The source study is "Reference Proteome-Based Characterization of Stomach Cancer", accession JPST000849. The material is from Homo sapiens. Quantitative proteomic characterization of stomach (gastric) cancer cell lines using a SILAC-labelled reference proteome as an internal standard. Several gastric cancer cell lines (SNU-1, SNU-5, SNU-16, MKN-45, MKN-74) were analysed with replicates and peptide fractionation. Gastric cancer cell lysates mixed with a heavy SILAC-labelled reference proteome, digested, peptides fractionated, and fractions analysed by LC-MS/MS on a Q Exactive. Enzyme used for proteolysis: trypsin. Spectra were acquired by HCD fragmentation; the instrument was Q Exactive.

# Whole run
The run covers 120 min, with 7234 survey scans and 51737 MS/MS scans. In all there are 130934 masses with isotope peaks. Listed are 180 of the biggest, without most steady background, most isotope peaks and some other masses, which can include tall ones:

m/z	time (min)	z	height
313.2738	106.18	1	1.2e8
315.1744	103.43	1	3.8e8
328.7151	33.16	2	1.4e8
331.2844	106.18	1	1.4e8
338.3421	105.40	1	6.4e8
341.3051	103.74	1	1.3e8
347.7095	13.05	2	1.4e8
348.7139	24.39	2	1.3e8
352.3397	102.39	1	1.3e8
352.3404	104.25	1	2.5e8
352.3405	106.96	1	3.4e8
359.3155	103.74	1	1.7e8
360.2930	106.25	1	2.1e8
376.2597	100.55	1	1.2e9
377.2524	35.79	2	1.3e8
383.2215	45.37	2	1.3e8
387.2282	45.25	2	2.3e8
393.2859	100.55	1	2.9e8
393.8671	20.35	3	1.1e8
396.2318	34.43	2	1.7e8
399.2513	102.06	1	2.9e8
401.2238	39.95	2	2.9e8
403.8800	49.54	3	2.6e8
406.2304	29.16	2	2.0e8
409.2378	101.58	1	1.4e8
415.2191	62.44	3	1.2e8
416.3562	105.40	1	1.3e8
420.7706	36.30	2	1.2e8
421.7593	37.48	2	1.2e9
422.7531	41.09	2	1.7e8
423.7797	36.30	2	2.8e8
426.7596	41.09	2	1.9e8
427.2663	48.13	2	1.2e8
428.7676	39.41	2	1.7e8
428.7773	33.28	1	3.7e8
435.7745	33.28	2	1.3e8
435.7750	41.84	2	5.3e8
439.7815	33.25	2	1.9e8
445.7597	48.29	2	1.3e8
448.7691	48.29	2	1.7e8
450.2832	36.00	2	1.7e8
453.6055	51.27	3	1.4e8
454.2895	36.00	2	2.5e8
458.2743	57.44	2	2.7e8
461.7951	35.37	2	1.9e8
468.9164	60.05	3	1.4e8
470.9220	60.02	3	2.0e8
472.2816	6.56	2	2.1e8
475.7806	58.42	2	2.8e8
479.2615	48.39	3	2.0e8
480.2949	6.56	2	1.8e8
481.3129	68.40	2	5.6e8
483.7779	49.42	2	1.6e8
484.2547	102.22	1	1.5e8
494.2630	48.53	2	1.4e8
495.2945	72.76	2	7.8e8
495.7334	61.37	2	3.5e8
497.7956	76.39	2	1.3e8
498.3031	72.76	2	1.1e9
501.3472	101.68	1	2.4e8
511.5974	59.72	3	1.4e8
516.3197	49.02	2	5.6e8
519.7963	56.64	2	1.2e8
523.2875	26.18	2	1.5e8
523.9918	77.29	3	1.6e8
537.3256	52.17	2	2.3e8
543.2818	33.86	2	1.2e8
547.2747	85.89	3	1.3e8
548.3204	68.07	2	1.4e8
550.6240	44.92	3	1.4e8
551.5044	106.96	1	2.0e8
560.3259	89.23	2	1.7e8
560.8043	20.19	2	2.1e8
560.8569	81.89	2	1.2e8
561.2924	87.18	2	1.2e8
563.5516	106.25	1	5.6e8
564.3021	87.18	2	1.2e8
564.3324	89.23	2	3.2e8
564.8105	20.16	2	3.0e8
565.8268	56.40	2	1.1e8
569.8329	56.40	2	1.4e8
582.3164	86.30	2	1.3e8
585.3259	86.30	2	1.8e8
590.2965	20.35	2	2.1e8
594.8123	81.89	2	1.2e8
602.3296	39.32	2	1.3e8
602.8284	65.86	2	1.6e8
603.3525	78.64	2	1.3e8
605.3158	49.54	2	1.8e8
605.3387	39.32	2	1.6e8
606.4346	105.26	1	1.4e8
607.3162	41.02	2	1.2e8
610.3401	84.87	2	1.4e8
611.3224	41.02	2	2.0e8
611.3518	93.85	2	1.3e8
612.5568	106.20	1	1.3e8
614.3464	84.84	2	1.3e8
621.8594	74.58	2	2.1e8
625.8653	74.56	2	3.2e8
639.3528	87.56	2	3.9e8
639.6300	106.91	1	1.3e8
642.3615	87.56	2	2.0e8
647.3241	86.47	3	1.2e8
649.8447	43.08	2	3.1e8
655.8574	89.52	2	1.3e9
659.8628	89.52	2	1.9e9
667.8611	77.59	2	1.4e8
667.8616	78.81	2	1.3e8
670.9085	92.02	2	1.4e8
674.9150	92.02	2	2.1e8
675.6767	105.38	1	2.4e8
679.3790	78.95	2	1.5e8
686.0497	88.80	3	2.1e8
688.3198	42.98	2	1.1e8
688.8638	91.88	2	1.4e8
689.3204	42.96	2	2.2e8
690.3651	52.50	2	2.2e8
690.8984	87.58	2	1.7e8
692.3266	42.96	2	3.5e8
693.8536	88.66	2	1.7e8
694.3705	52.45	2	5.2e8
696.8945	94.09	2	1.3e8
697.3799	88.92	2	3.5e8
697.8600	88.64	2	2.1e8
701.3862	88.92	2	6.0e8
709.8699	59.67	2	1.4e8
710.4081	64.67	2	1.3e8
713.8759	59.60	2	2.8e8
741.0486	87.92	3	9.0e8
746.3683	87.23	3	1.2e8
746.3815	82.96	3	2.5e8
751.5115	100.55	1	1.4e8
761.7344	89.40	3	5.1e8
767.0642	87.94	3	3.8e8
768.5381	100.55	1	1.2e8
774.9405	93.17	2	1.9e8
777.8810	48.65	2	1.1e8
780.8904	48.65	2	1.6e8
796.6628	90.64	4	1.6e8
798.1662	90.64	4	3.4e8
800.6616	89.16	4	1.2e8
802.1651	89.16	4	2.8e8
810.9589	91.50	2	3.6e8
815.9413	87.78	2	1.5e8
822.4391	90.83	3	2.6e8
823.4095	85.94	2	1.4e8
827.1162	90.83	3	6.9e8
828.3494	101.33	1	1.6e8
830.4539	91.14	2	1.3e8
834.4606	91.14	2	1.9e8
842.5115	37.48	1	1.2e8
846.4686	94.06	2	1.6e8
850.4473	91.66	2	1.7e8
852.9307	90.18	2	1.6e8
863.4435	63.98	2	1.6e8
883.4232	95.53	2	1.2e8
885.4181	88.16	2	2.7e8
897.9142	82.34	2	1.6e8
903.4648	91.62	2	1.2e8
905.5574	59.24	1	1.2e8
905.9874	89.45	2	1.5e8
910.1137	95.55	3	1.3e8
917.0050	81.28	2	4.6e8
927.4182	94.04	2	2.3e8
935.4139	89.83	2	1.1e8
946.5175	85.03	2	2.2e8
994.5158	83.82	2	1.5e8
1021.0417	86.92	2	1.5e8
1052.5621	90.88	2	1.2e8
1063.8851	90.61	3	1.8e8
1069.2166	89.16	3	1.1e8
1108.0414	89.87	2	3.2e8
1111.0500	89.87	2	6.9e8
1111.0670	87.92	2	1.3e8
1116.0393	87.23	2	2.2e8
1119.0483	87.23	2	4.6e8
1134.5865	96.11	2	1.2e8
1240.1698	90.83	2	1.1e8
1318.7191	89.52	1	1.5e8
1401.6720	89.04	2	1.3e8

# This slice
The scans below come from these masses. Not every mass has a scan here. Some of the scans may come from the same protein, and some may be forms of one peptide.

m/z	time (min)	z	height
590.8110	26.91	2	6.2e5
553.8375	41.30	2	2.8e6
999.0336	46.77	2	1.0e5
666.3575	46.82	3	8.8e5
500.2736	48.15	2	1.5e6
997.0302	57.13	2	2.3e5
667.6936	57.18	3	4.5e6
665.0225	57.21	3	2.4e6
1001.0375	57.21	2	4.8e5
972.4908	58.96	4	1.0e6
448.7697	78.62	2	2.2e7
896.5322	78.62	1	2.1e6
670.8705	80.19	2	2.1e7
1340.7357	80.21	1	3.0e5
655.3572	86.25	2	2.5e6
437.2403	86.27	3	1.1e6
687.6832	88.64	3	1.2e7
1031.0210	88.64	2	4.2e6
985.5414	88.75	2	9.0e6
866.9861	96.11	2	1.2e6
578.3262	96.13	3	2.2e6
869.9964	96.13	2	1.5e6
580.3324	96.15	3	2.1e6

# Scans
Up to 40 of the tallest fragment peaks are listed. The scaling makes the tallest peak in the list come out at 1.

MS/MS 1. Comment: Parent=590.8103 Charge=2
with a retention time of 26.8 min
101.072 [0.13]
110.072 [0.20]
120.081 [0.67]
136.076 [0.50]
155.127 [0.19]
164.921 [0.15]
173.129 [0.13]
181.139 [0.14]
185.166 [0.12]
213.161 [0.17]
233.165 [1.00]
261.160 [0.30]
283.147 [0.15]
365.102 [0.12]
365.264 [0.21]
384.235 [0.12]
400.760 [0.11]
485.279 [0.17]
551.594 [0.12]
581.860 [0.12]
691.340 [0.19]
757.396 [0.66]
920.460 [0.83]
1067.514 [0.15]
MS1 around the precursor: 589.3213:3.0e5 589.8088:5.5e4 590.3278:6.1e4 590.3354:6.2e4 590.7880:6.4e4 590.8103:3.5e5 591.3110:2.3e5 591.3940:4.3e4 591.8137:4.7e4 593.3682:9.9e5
Fragment assignments: 155.127 y1+ | 384.235 y4+ | 485.279 y5+ | 757.396 y8+ | 920.460 y9+ | 261.160 b2+ | 233.165 a2+ | 101.072 immonium Q | 120.081 immonium F | 136.076 immonium Y
Candidates, best first: {"IFYGSQTGTAK(+8.01)": "secure, 99%"}
Source protein: S-adenosyl-L-methionine-dependent tRNA 4-demethylwyosine synthase TYW1 (TYW1, Q9NV66)

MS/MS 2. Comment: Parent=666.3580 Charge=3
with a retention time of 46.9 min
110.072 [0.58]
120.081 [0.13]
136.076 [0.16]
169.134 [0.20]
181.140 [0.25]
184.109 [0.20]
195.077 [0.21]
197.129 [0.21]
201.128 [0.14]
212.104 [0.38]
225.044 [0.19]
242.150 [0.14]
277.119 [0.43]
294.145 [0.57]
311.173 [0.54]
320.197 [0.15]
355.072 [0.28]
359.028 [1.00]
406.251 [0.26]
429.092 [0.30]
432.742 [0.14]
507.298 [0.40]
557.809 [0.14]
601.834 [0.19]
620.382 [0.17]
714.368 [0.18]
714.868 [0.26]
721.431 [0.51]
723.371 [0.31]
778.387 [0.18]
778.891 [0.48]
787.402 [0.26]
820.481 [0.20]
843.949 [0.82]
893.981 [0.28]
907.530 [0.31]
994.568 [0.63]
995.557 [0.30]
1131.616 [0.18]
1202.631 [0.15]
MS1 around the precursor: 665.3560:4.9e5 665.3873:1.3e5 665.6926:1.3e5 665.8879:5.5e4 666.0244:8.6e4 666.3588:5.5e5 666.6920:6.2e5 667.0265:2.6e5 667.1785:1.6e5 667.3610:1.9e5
Fragment assignments: 181.140 y1+ | 406.251 y3+ | 507.298 y4+ | 620.382 y5+ | 721.431 y6+ | 907.530 y8+ | 994.568 y9+ | 1131.616 y10+ | 601.834 y11++ | 723.371 y13++ | 787.402 y14++ | 843.949 y15++ | 212.104 b2+ | 311.173 b3+ | 557.809 y10-NH3++ | 714.368 y13-H2O++ | 714.868 y13-NH3++ | 778.891 y14-NH3++ | 195.077 b2-NH3+ | 294.145 b3-NH3+ | 184.109 a2+ | 169.134 internal PV-CO | 197.129 internal PV | 242.150 internal LQ | 110.072 immonium H
Candidates, best first: {"NPVLQQDAHSSVTITPQR(+6.02)": "secure, 99%"}
Source protein: CD276 antigen (CD276, Q5ZPR3)

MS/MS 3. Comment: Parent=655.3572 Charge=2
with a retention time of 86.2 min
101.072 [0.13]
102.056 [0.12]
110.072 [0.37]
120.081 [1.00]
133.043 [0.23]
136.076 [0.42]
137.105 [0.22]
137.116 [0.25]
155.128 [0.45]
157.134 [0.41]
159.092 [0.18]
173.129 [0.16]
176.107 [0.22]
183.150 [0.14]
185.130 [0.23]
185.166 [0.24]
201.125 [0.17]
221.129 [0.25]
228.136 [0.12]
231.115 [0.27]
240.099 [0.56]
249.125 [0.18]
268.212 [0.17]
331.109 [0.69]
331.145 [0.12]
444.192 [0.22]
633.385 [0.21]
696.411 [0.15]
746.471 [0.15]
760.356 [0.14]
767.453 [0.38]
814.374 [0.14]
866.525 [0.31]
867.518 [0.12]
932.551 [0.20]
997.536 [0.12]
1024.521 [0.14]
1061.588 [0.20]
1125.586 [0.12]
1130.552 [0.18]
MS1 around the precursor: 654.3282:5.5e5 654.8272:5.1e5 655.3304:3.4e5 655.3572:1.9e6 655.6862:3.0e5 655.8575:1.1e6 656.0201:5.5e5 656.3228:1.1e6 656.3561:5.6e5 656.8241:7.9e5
Fragment assignments: 155.128 y1+ | 268.212 y2+ | 633.385 y5+ | 746.471 y6+ | 932.551 y7+ | 1061.588 y8+ | 249.125 b2+ | 137.116 y1-H2O+ | 231.115 b2-H2O+ | 221.129 a2+ | 102.056 immonium E | 110.072 immonium H | 120.081 immonium F | 159.092 immonium W
Candidates, best first: {"FTEWLHEVLK(+8.01)": "secure, 99%"}
Source protein: Transcriptional regulator QRICH1 (QRICH1, Q2TAL8)

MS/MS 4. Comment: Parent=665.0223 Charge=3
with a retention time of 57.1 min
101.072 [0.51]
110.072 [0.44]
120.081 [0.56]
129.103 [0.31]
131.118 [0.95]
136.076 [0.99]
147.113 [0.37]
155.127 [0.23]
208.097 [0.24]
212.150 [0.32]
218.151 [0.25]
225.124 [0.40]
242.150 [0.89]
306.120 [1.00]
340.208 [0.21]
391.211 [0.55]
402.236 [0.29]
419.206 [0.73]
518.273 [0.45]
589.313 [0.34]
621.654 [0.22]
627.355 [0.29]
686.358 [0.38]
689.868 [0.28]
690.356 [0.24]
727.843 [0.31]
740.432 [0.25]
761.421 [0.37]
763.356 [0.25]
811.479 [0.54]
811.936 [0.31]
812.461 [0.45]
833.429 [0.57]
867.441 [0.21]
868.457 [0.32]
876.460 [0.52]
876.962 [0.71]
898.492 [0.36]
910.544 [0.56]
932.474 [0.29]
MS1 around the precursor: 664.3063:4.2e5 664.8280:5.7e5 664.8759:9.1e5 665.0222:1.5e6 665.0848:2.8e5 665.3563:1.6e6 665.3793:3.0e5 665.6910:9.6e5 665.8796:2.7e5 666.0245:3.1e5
Fragment assignments: 147.113 y1+ | 218.151 y2+ | 761.421 y7+ | 811.936 y14++ | 876.460 y15++ | 242.150 b2+ | 129.103 y1-H2O+ | 225.124 b2-NH3+ | 101.072 immonium Q | 110.072 immonium H | 876.962 y15++ isotope
Candidates, best first: {"LQENLQQLQHSTNQLAK": "probable, 90%"}
Source protein: Syntaxin-12 (STX12, Q86Y82)

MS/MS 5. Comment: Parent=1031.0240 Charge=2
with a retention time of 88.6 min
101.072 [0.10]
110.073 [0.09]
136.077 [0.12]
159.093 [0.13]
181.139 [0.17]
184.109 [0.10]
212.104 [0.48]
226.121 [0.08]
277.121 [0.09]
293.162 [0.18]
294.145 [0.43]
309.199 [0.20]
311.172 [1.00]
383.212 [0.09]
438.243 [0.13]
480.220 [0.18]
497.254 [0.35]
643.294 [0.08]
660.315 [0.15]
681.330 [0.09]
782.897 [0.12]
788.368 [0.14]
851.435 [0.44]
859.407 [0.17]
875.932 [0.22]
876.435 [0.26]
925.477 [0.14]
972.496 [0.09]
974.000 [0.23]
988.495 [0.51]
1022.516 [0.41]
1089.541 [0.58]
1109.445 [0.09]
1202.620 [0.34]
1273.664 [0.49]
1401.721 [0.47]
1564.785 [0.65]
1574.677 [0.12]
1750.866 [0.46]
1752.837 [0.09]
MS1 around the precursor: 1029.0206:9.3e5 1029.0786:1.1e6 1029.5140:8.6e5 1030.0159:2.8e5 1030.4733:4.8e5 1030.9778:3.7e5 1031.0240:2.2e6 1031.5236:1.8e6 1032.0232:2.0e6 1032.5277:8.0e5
Fragment assignments: 181.139 y1+ | 309.199 y2+ | 438.243 y3+ | 681.330 y5+ | 851.435 y7+ | 988.495 y8+ | 1089.541 y9+ | 1202.620 y10+ | 1273.664 y11+ | 1401.721 y12+ | 1564.785 y13+ | 782.897 y13++ | 1750.866 y14+ | 875.932 y14++ | 925.477 y15++ | 974.000 y16++ | 212.104 b2+ | 311.172 b3+ | 497.254 b4+ | 660.315 b5+ | 788.368 b6+ | 859.407 b7+ | 972.496 b8+ | 1752.837 b15+ | 293.162 b3-H2O+ | 294.145 b3-NH3+ | 480.220 b4-NH3+ | 643.294 b5-NH3+ | 184.109 a2+ | 1022.516 parent-NH3++ | 383.212 internal PVW | 101.072 immonium Q | 110.073 immonium H | 136.077 immonium Y | 159.093 immonium W | 876.435 y14++ isotope
Candidates, best first: {"NPVWYQALTHGLNEEQR(+6.02)": "secure, 99%"}
Source protein: Importin-7 (IPO7, O95373)

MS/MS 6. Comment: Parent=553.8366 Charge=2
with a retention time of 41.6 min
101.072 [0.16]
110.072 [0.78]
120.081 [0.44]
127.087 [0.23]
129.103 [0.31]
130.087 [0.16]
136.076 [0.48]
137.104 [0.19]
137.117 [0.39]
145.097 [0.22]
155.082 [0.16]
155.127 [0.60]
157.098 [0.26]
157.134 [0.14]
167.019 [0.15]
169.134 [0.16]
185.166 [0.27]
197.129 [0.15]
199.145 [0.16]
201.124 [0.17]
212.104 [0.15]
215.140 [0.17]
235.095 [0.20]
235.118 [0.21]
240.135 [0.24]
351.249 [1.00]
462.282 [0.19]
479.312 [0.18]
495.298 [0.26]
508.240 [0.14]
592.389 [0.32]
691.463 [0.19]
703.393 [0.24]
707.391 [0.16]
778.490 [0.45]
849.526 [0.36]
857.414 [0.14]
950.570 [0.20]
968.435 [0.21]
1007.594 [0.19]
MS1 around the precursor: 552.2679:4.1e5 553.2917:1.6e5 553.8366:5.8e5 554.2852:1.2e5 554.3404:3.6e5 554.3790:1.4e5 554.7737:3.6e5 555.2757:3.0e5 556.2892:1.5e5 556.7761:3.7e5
Fragment assignments: 155.127 y1+ | 351.249 y3+ | 479.312 y4+ | 592.389 y5+ | 691.463 y6+ | 778.490 y7+ | 849.526 y8+ | 950.570 y9+ | 1007.594 y10+ | 157.098 b2+ | 137.117 y1-H2O+ | 462.282 y4-NH3+ | 495.298 y10-H2O++ | 240.135 b3-H2O+ | 129.103 a2+ | 169.134 internal PV-CO | 197.129 internal PV | 101.072 immonium Q
Candidates, best first: {"VGTASVLQPVK(+8.01)": "secure, 99%"}
Source protein: Transcriptional regulator QRICH1 (QRICH1, Q2TAL8)

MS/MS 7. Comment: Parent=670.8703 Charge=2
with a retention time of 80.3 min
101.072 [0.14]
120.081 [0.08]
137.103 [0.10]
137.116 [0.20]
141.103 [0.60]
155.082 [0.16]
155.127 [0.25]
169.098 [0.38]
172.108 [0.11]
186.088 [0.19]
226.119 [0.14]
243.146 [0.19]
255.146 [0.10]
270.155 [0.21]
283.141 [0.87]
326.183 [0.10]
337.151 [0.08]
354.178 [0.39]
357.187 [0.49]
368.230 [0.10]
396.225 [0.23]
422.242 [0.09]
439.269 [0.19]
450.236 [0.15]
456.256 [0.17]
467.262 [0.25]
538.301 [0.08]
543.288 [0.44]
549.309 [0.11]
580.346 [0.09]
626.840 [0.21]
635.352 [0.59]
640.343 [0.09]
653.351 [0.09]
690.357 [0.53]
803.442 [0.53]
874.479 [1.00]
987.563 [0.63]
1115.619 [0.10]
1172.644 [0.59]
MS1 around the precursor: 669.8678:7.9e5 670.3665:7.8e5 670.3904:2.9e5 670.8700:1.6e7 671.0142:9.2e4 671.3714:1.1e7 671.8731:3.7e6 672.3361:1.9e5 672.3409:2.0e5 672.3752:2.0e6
Fragment assignments: 155.127 y1+ | 270.155 y2+ | 357.187 y3+ | 456.256 y4+ | 543.288 y5+ | 690.357 y6+ | 803.442 y7+ | 874.479 y8+ | 987.563 y9+ | 1115.619 y10+ | 1172.644 y11+ | 635.352 y12++ | 169.098 b2+ | 226.119 b3+ | 354.178 b4+ | 467.262 b5+ | 538.301 b6+ | 137.116 y1-H2O+ | 549.309 y10-H2O++ | 626.840 y12-NH3++ | 337.151 b4-NH3+ | 450.236 b5-NH3+ | 141.103 a2+ | 326.183 a4+ | 439.269 a5+ | 155.082 internal PG | 186.088 internal GQ | 283.141 internal PGQ | 396.225 internal PGQL | 580.346 internal PGQLAL | 101.072 immonium Q | 120.081 immonium F
Candidates, best first: {"APGQLALFSVSDK(+8.01)": "secure, 99%"}
Source protein: Bifunctional purine biosynthesis protein ATIC (ATIC, P31939)

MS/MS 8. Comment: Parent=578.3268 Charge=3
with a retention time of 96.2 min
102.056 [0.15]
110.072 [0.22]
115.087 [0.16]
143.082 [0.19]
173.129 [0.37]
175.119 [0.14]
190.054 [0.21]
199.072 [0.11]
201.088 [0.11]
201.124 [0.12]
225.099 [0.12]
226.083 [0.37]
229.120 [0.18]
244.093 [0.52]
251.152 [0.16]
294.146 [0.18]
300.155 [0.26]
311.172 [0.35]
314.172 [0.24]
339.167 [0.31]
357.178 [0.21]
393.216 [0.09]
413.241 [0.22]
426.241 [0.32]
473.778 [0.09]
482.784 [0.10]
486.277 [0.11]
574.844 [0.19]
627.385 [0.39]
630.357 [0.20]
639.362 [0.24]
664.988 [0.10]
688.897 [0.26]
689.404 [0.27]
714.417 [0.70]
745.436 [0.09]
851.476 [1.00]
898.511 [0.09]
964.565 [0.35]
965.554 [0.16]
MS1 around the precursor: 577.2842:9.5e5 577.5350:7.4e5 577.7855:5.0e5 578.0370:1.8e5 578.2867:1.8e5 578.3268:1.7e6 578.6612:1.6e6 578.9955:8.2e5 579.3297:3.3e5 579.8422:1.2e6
Fragment assignments: 175.119 y1+ | 627.385 y5+ | 714.417 y6+ | 851.476 y7+ | 426.241 y7++ | 964.565 y8+ | 482.784 y8++ | 574.844 y10++ | 639.362 y11++ | 688.897 y12++ | 745.436 y13++ | 244.093 b2+ | 357.178 b3+ | 473.778 y8-H2O++ | 630.357 y11-H2O++ | 226.083 b2-H2O+ | 339.167 b3-H2O+ | 102.056 a1+ | 201.088 internal EA | 201.124 internal VE-CO | 225.099 internal HS | 229.120 internal VE | 251.152 internal IH | 300.155 internal VEA | 314.172 internal EAI | 413.241 internal IVEA | 110.072 immonium H | 689.404 y12++ isotope
Candidates, best first: {"ENIVEAIIHSPELIR": "secure, 99%"}
Source protein: Importin-7 (IPO7, O95373)

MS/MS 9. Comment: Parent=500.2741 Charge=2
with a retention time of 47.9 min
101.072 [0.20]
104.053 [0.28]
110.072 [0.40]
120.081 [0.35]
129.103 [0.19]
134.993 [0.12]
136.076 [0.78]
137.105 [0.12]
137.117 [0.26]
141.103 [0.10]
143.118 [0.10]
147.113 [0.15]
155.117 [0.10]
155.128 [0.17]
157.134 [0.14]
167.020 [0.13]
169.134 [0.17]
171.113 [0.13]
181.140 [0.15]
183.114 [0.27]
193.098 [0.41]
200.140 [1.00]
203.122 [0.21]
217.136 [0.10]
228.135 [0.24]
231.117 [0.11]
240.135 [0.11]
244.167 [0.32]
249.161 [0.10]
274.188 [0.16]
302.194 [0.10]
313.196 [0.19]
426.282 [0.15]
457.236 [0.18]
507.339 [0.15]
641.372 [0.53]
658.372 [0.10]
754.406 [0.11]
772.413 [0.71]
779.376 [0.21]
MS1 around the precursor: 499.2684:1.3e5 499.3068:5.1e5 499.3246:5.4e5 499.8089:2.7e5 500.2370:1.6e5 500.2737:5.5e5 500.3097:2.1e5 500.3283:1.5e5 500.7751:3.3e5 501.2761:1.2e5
Fragment assignments: 155.128 y1+ | 313.196 y3+ | 426.282 y4+ | 641.372 y6+ | 772.413 y7+ | 228.135 b2+ | 137.117 y1-H2O+ | 754.406 y7-H2O+ | 200.140 a2+ | 101.072 immonium Q | 104.053 immonium M
Candidates, best first: {"NLMSQLGTK(+8.01)": "secure, 99%"}
Source protein: Syntaxin-12 (STX12, Q86Y82)

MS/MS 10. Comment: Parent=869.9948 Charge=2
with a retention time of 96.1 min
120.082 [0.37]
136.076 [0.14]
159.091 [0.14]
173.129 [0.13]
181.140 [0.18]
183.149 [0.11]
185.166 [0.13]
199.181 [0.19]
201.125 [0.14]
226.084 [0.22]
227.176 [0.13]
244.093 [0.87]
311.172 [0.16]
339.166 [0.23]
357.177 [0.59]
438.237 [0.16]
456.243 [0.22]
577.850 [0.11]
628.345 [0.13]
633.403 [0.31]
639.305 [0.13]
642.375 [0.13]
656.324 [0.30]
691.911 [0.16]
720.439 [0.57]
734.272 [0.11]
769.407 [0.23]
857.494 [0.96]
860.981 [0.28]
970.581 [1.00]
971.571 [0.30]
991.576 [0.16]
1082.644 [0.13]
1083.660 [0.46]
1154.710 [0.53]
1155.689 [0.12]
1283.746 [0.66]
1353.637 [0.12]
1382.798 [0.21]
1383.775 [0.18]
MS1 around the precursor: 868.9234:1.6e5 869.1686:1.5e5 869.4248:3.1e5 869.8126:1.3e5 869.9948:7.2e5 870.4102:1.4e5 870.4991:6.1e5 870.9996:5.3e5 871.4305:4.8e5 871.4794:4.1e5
Against scan 8, the neutral mass is about 6.02 Da heavier. Recurring here: that scan's b2+ and b3+. Shifted by that mass: scan 8's y1+ to 181.140, y5+ to 633.403, y6+ to 720.439, y7+ to 857.494, y8+ to 970.581.
Fragment assignments: 181.140 y1+ | 633.403 y5+ | 720.439 y6+ | 857.494 y7+ | 970.581 y8+ | 1083.660 y9+ | 1154.710 y10+ | 577.850 y10++ | 1283.746 y11+ | 642.375 y11++ | 1382.798 y12+ | 691.911 y12++ | 244.093 b2+ | 357.177 b3+ | 456.243 b4+ | 656.324 b6+ | 769.407 b7+ | 226.084 b2-H2O+ | 339.166 b3-H2O+ | 438.237 b4-H2O+ | 639.305 b6-NH3+ | 860.981 parent-H2O++ | 199.181 internal II-CO | 227.176 internal II
Candidates, best first: {"ENIVEAIIHSPELIR(+6.02)": "secure, 99%"}
Source protein: Importin-7 (IPO7, O95373)

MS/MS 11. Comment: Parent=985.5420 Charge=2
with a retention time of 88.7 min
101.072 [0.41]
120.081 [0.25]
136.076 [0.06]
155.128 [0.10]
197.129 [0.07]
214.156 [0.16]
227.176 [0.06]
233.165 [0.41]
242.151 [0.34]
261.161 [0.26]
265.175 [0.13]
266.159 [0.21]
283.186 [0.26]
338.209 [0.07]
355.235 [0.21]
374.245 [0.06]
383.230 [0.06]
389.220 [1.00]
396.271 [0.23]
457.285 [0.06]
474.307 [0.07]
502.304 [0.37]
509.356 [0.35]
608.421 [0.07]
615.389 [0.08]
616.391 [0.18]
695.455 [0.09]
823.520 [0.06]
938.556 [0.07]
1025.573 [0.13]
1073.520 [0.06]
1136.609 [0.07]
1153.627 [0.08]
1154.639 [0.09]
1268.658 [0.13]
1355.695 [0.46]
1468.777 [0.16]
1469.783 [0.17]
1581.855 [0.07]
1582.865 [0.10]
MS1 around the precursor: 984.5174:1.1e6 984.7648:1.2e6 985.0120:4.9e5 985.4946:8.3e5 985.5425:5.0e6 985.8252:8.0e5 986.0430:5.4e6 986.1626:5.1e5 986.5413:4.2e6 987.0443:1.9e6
Fragment assignments: 155.128 y1+ | 283.186 y2+ | 396.271 y3+ | 509.356 y4+ | 608.421 y5+ | 695.455 y6+ | 823.520 y7+ | 1025.573 y9+ | 1153.627 y10+ | 1268.658 y11+ | 1355.695 y12+ | 1468.777 y13+ | 1581.855 y14+ | 261.161 b2+ | 389.220 b3+ | 502.304 b4+ | 615.389 b5+ | 265.175 y2-H2O+ | 266.159 y2-NH3+ | 1136.609 y10-NH3+ | 233.165 a2+ | 474.307 a4+ | 214.156 internal IQ-CO | 227.176 internal LL | 242.151 internal IQ | 355.235 internal IQL | 101.072 immonium Q | 120.081 immonium F | 1154.639 y10+ isotope | 1469.783 y13+ isotope | 1582.865 y14+ isotope
Candidates, best first: {"FIQLLSDQSDQSVLIQK(+8.01)": "secure, 99%"}
Source protein: Importin-7 (IPO7, O95373)

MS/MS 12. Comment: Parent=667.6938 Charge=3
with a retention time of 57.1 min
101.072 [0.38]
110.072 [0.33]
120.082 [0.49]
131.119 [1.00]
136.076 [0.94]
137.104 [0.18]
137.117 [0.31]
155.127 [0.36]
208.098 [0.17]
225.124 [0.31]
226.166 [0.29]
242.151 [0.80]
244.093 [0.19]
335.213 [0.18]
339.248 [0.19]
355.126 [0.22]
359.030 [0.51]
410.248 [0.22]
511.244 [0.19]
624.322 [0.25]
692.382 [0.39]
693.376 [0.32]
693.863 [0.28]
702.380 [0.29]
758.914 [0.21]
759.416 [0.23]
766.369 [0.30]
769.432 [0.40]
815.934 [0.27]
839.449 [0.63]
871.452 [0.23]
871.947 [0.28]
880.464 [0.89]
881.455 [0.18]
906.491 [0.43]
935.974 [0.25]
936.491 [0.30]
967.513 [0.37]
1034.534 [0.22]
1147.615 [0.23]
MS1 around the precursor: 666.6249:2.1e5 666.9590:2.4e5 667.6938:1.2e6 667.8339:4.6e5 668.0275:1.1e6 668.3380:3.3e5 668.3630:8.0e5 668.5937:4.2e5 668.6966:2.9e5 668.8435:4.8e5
Relative to scan 4, this peptide measures about 8.01 Da heavier. Shared peaks include that scan's b2+. Moved by the same mass, divided by the ion's charge: that scan's y1+ to 155.127, y2+ to 226.166, y7+ to 769.432, y14++ to 815.934, y15++ to 880.464.
Fragment assignments: 155.127 y1+ | 226.166 y2+ | 339.248 y3+ | 769.432 y7+ | 906.491 y8+ | 1034.534 y9+ | 702.380 y12++ | 758.914 y13++ | 815.934 y14++ | 880.464 y15++ | 242.151 b2+ | 967.513 b8+ | 137.117 y1-H2O+ | 693.376 y12-H2O++ | 693.863 y12-NH3++ | 871.452 y15-H2O++ | 871.947 y15-NH3++ | 935.974 y16-NH3++ | 225.124 b2-NH3+ | 244.093 internal EN | 101.072 immonium Q | 110.072 immonium H | 759.416 y13++ isotope
Candidates, best first: {"LQENLQQLQHSTNQLAK(+8.01)": "secure, 99%"}
Source protein: Syntaxin-12 (STX12, Q86Y82)

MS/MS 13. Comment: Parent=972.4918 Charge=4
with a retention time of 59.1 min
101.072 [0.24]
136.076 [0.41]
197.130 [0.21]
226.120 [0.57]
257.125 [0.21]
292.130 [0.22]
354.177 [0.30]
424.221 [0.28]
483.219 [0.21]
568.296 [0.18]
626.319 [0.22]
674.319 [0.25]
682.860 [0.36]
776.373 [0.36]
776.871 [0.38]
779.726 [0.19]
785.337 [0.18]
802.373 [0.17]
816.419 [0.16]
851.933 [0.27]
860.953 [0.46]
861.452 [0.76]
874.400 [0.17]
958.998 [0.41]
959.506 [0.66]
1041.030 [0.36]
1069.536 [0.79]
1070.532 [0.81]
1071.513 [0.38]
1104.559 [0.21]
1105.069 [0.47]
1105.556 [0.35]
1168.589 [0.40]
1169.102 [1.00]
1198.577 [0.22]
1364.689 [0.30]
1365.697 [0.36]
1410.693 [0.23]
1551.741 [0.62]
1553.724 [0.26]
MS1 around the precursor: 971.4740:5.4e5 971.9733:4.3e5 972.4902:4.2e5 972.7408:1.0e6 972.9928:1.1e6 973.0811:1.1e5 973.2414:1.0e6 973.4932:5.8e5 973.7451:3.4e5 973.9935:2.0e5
Fragment assignments: 424.221 y4+ | 674.319 y6+ | 802.373 y7+ | 1069.536 y10+ | 1198.577 y11+ | 1551.741 y14+ | 776.373 y14++ | 626.319 b10++ | 682.860 b11++ | 860.953 b15++ | 958.998 b17++ | 1104.559 b19++ | 1168.589 b20++ | 785.337 y7-NH3+ | 959.506 b8-H2O+ | 816.419 b14-H2O++ | 851.933 b15-H2O++ | 197.130 internal PV | 226.120 internal QP | 257.125 internal QQ | 292.130 internal YQ | 354.177 internal QQP | 483.219 internal PQQQ(+0.98) | 101.072 immonium Q | 136.076 immonium Y | 776.871 y14++ isotope | 861.452 b15++ isotope | 1070.532 y10+ isotope | 1105.069 b19++ isotope
Candidates, best first: {"RPLEQQQPHHIPTSAPVYQQPQQQ(+0.98)PVAQSYGGYK": "favoured, 65%", "RPLEQQQPHHIPTSAPVYQQPQ(+0.98)QQPVAQSYGGYK": "outside chance, 10%", "RPLEQQQPHHIPTSAPVYQQPQQ(+0.98)QPVAQSYGGYK": "outside chance, 10%"}
Same sequence; the site is what is uncertain.
Source protein: LIM and SH3 domain protein 1 (LASP1, Q14847)

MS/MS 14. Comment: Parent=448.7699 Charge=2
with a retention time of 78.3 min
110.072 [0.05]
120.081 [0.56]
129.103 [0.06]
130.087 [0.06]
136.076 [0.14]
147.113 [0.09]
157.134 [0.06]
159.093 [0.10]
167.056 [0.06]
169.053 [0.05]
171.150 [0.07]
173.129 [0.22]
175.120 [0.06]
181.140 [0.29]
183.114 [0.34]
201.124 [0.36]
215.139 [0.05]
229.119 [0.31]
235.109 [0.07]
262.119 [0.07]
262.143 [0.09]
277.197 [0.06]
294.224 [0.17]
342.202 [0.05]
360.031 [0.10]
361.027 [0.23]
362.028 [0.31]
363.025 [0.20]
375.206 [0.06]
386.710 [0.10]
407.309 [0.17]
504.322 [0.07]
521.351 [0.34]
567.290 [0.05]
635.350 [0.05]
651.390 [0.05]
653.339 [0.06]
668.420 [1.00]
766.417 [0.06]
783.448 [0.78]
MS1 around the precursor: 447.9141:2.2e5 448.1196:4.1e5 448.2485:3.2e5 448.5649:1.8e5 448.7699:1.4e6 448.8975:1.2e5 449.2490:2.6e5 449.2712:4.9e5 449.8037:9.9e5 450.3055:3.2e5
Fragment assignments: 181.140 y1+ | 294.224 y2+ | 407.309 y3+ | 521.351 y4+ | 668.420 y5+ | 783.448 y6+ | 229.119 b2+ | 277.197 y2-NH3+ | 504.322 y4-NH3+ | 651.390 y5-NH3+ | 766.417 y6-NH3+ | 201.124 a2+ | 262.119 internal FN | 375.206 internal FNL | 120.081 immonium F
Candidates, best first: {"LDFNLIR(+6.02)": "secure, 99%"}
Source protein: Bifunctional purine biosynthesis protein ATIC (ATIC, P31939)

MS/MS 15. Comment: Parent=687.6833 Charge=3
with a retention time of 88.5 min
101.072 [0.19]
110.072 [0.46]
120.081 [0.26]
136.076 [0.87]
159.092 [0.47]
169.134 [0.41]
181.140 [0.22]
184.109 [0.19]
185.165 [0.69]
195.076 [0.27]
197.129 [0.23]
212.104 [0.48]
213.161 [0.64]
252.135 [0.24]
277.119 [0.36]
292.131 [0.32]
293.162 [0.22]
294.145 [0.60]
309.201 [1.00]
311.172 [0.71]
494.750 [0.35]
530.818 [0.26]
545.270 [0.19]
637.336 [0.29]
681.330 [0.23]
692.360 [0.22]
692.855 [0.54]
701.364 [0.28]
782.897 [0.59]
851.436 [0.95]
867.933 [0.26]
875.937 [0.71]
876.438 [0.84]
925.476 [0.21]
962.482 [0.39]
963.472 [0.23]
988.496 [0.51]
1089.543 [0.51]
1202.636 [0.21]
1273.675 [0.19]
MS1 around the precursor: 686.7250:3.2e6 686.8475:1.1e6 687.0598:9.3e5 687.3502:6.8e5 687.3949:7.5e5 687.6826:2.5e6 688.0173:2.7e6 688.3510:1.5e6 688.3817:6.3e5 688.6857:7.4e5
The same neutral mass as scan 5, at another charge and at about the same time. The peaks in common include that scan's y7+, y8+, y9+, y10+, y11+, y13++, y14++ and y15++.
Fragment assignments: 181.140 y1+ | 309.201 y2+ | 681.330 y5+ | 851.436 y7+ | 988.496 y8+ | 494.750 y8++ | 1089.543 y9+ | 545.270 y9++ | 1202.636 y10+ | 1273.675 y11+ | 637.336 y11++ | 701.364 y12++ | 782.897 y13++ | 875.937 y14++ | 925.476 y15++ | 212.104 b2+ | 311.172 b3+ | 692.360 y12-H2O++ | 692.855 y12-NH3++ | 195.076 b2-NH3+ | 293.162 b3-H2O+ | 294.145 b3-NH3+ | 184.109 a2+ | 169.134 internal PV-CO | 197.129 internal PV | 292.131 internal YQ | 101.072 immonium Q | 110.072 immonium H | 136.076 immonium Y | 159.092 immonium W | 876.438 y14++ isotope
Candidates, best first: {"NPVWYQALTHGLNEEQR(+6.02)": "secure, 99%"}
Source protein: Importin-7 (IPO7, O95373)

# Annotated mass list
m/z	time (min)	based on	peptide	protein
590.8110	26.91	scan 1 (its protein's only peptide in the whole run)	IFYGSQTGTAK(+8.01)	TYW1 (rests on one peptide)
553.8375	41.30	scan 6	VGTASVLQPVK(+8.01)	QRICH1
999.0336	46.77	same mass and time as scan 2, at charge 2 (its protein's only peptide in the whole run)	NPVLQQDAHSSVTITPQR(+6.02)	CD276 (rests on one peptide)
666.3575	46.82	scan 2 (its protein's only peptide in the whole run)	NPVLQQDAHSSVTITPQR(+6.02)	CD276 (rests on one peptide)
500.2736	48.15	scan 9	NLMSQLGTK(+8.01)	STX12
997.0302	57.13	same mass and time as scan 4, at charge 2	LQENLQQLQHSTNQLAK	STX12
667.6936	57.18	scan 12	LQENLQQLQHSTNQLAK(+8.01)	STX12
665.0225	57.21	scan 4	LQENLQQLQHSTNQLAK	STX12
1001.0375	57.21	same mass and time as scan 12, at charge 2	LQENLQQLQHSTNQLAK(+8.01)	STX12
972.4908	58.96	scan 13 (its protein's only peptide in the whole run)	RPLEQQQPHHIPTSAPVYQQPQQQ(+0.98)PVAQSYGGYK (site uncertain)	LASP1 (rests on one peptide)
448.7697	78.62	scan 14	LDFNLIR(+6.02)	ATIC
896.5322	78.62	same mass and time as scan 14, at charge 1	LDFNLIR(+6.02)	ATIC
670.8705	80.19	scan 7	APGQLALFSVSDK(+8.01)	ATIC
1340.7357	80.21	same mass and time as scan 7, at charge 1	APGQLALFSVSDK(+8.01)	ATIC
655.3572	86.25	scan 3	FTEWLHEVLK(+8.01)	QRICH1
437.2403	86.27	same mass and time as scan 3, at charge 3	FTEWLHEVLK(+8.01)	QRICH1
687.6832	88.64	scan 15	NPVWYQALTHGLNEEQR(+6.02)	IPO7
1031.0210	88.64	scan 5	NPVWYQALTHGLNEEQR(+6.02)	IPO7
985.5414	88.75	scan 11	FIQLLSDQSDQSVLIQK(+8.01)	IPO7
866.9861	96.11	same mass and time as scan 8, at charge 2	ENIVEAIIHSPELIR	IPO7
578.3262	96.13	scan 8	ENIVEAIIHSPELIR	IPO7
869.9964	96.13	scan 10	ENIVEAIIHSPELIR(+6.02)	IPO7
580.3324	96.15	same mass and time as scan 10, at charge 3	ENIVEAIIHSPELIR(+6.02)	IPO7

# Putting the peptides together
- Scans 3 and 6: 2 peptides of Transcriptional regulator QRICH1 (QRICH1, Q2TAL8). These scans cover residues 236-246 and 577-586 of its 776 residues.
- Scans 4, 9 and 12: 2 peptides of Syntaxin-12 (STX12, Q86Y82). These scans cover residues 45-53 and 59-75 of its 276 residues.
- Scans 5, 8, 10, 11 and 15: 3 peptides of Importin-7 (IPO7, O95373). These scans cover residues 93-107, 185-201 and 973-989 of its 1038 residues.
- Scans 7 and 14: 2 peptides of Bifunctional purine biosynthesis protein ATIC (ATIC, P31939). These scans cover residues 2-14 and 91-97 of its 592 residues.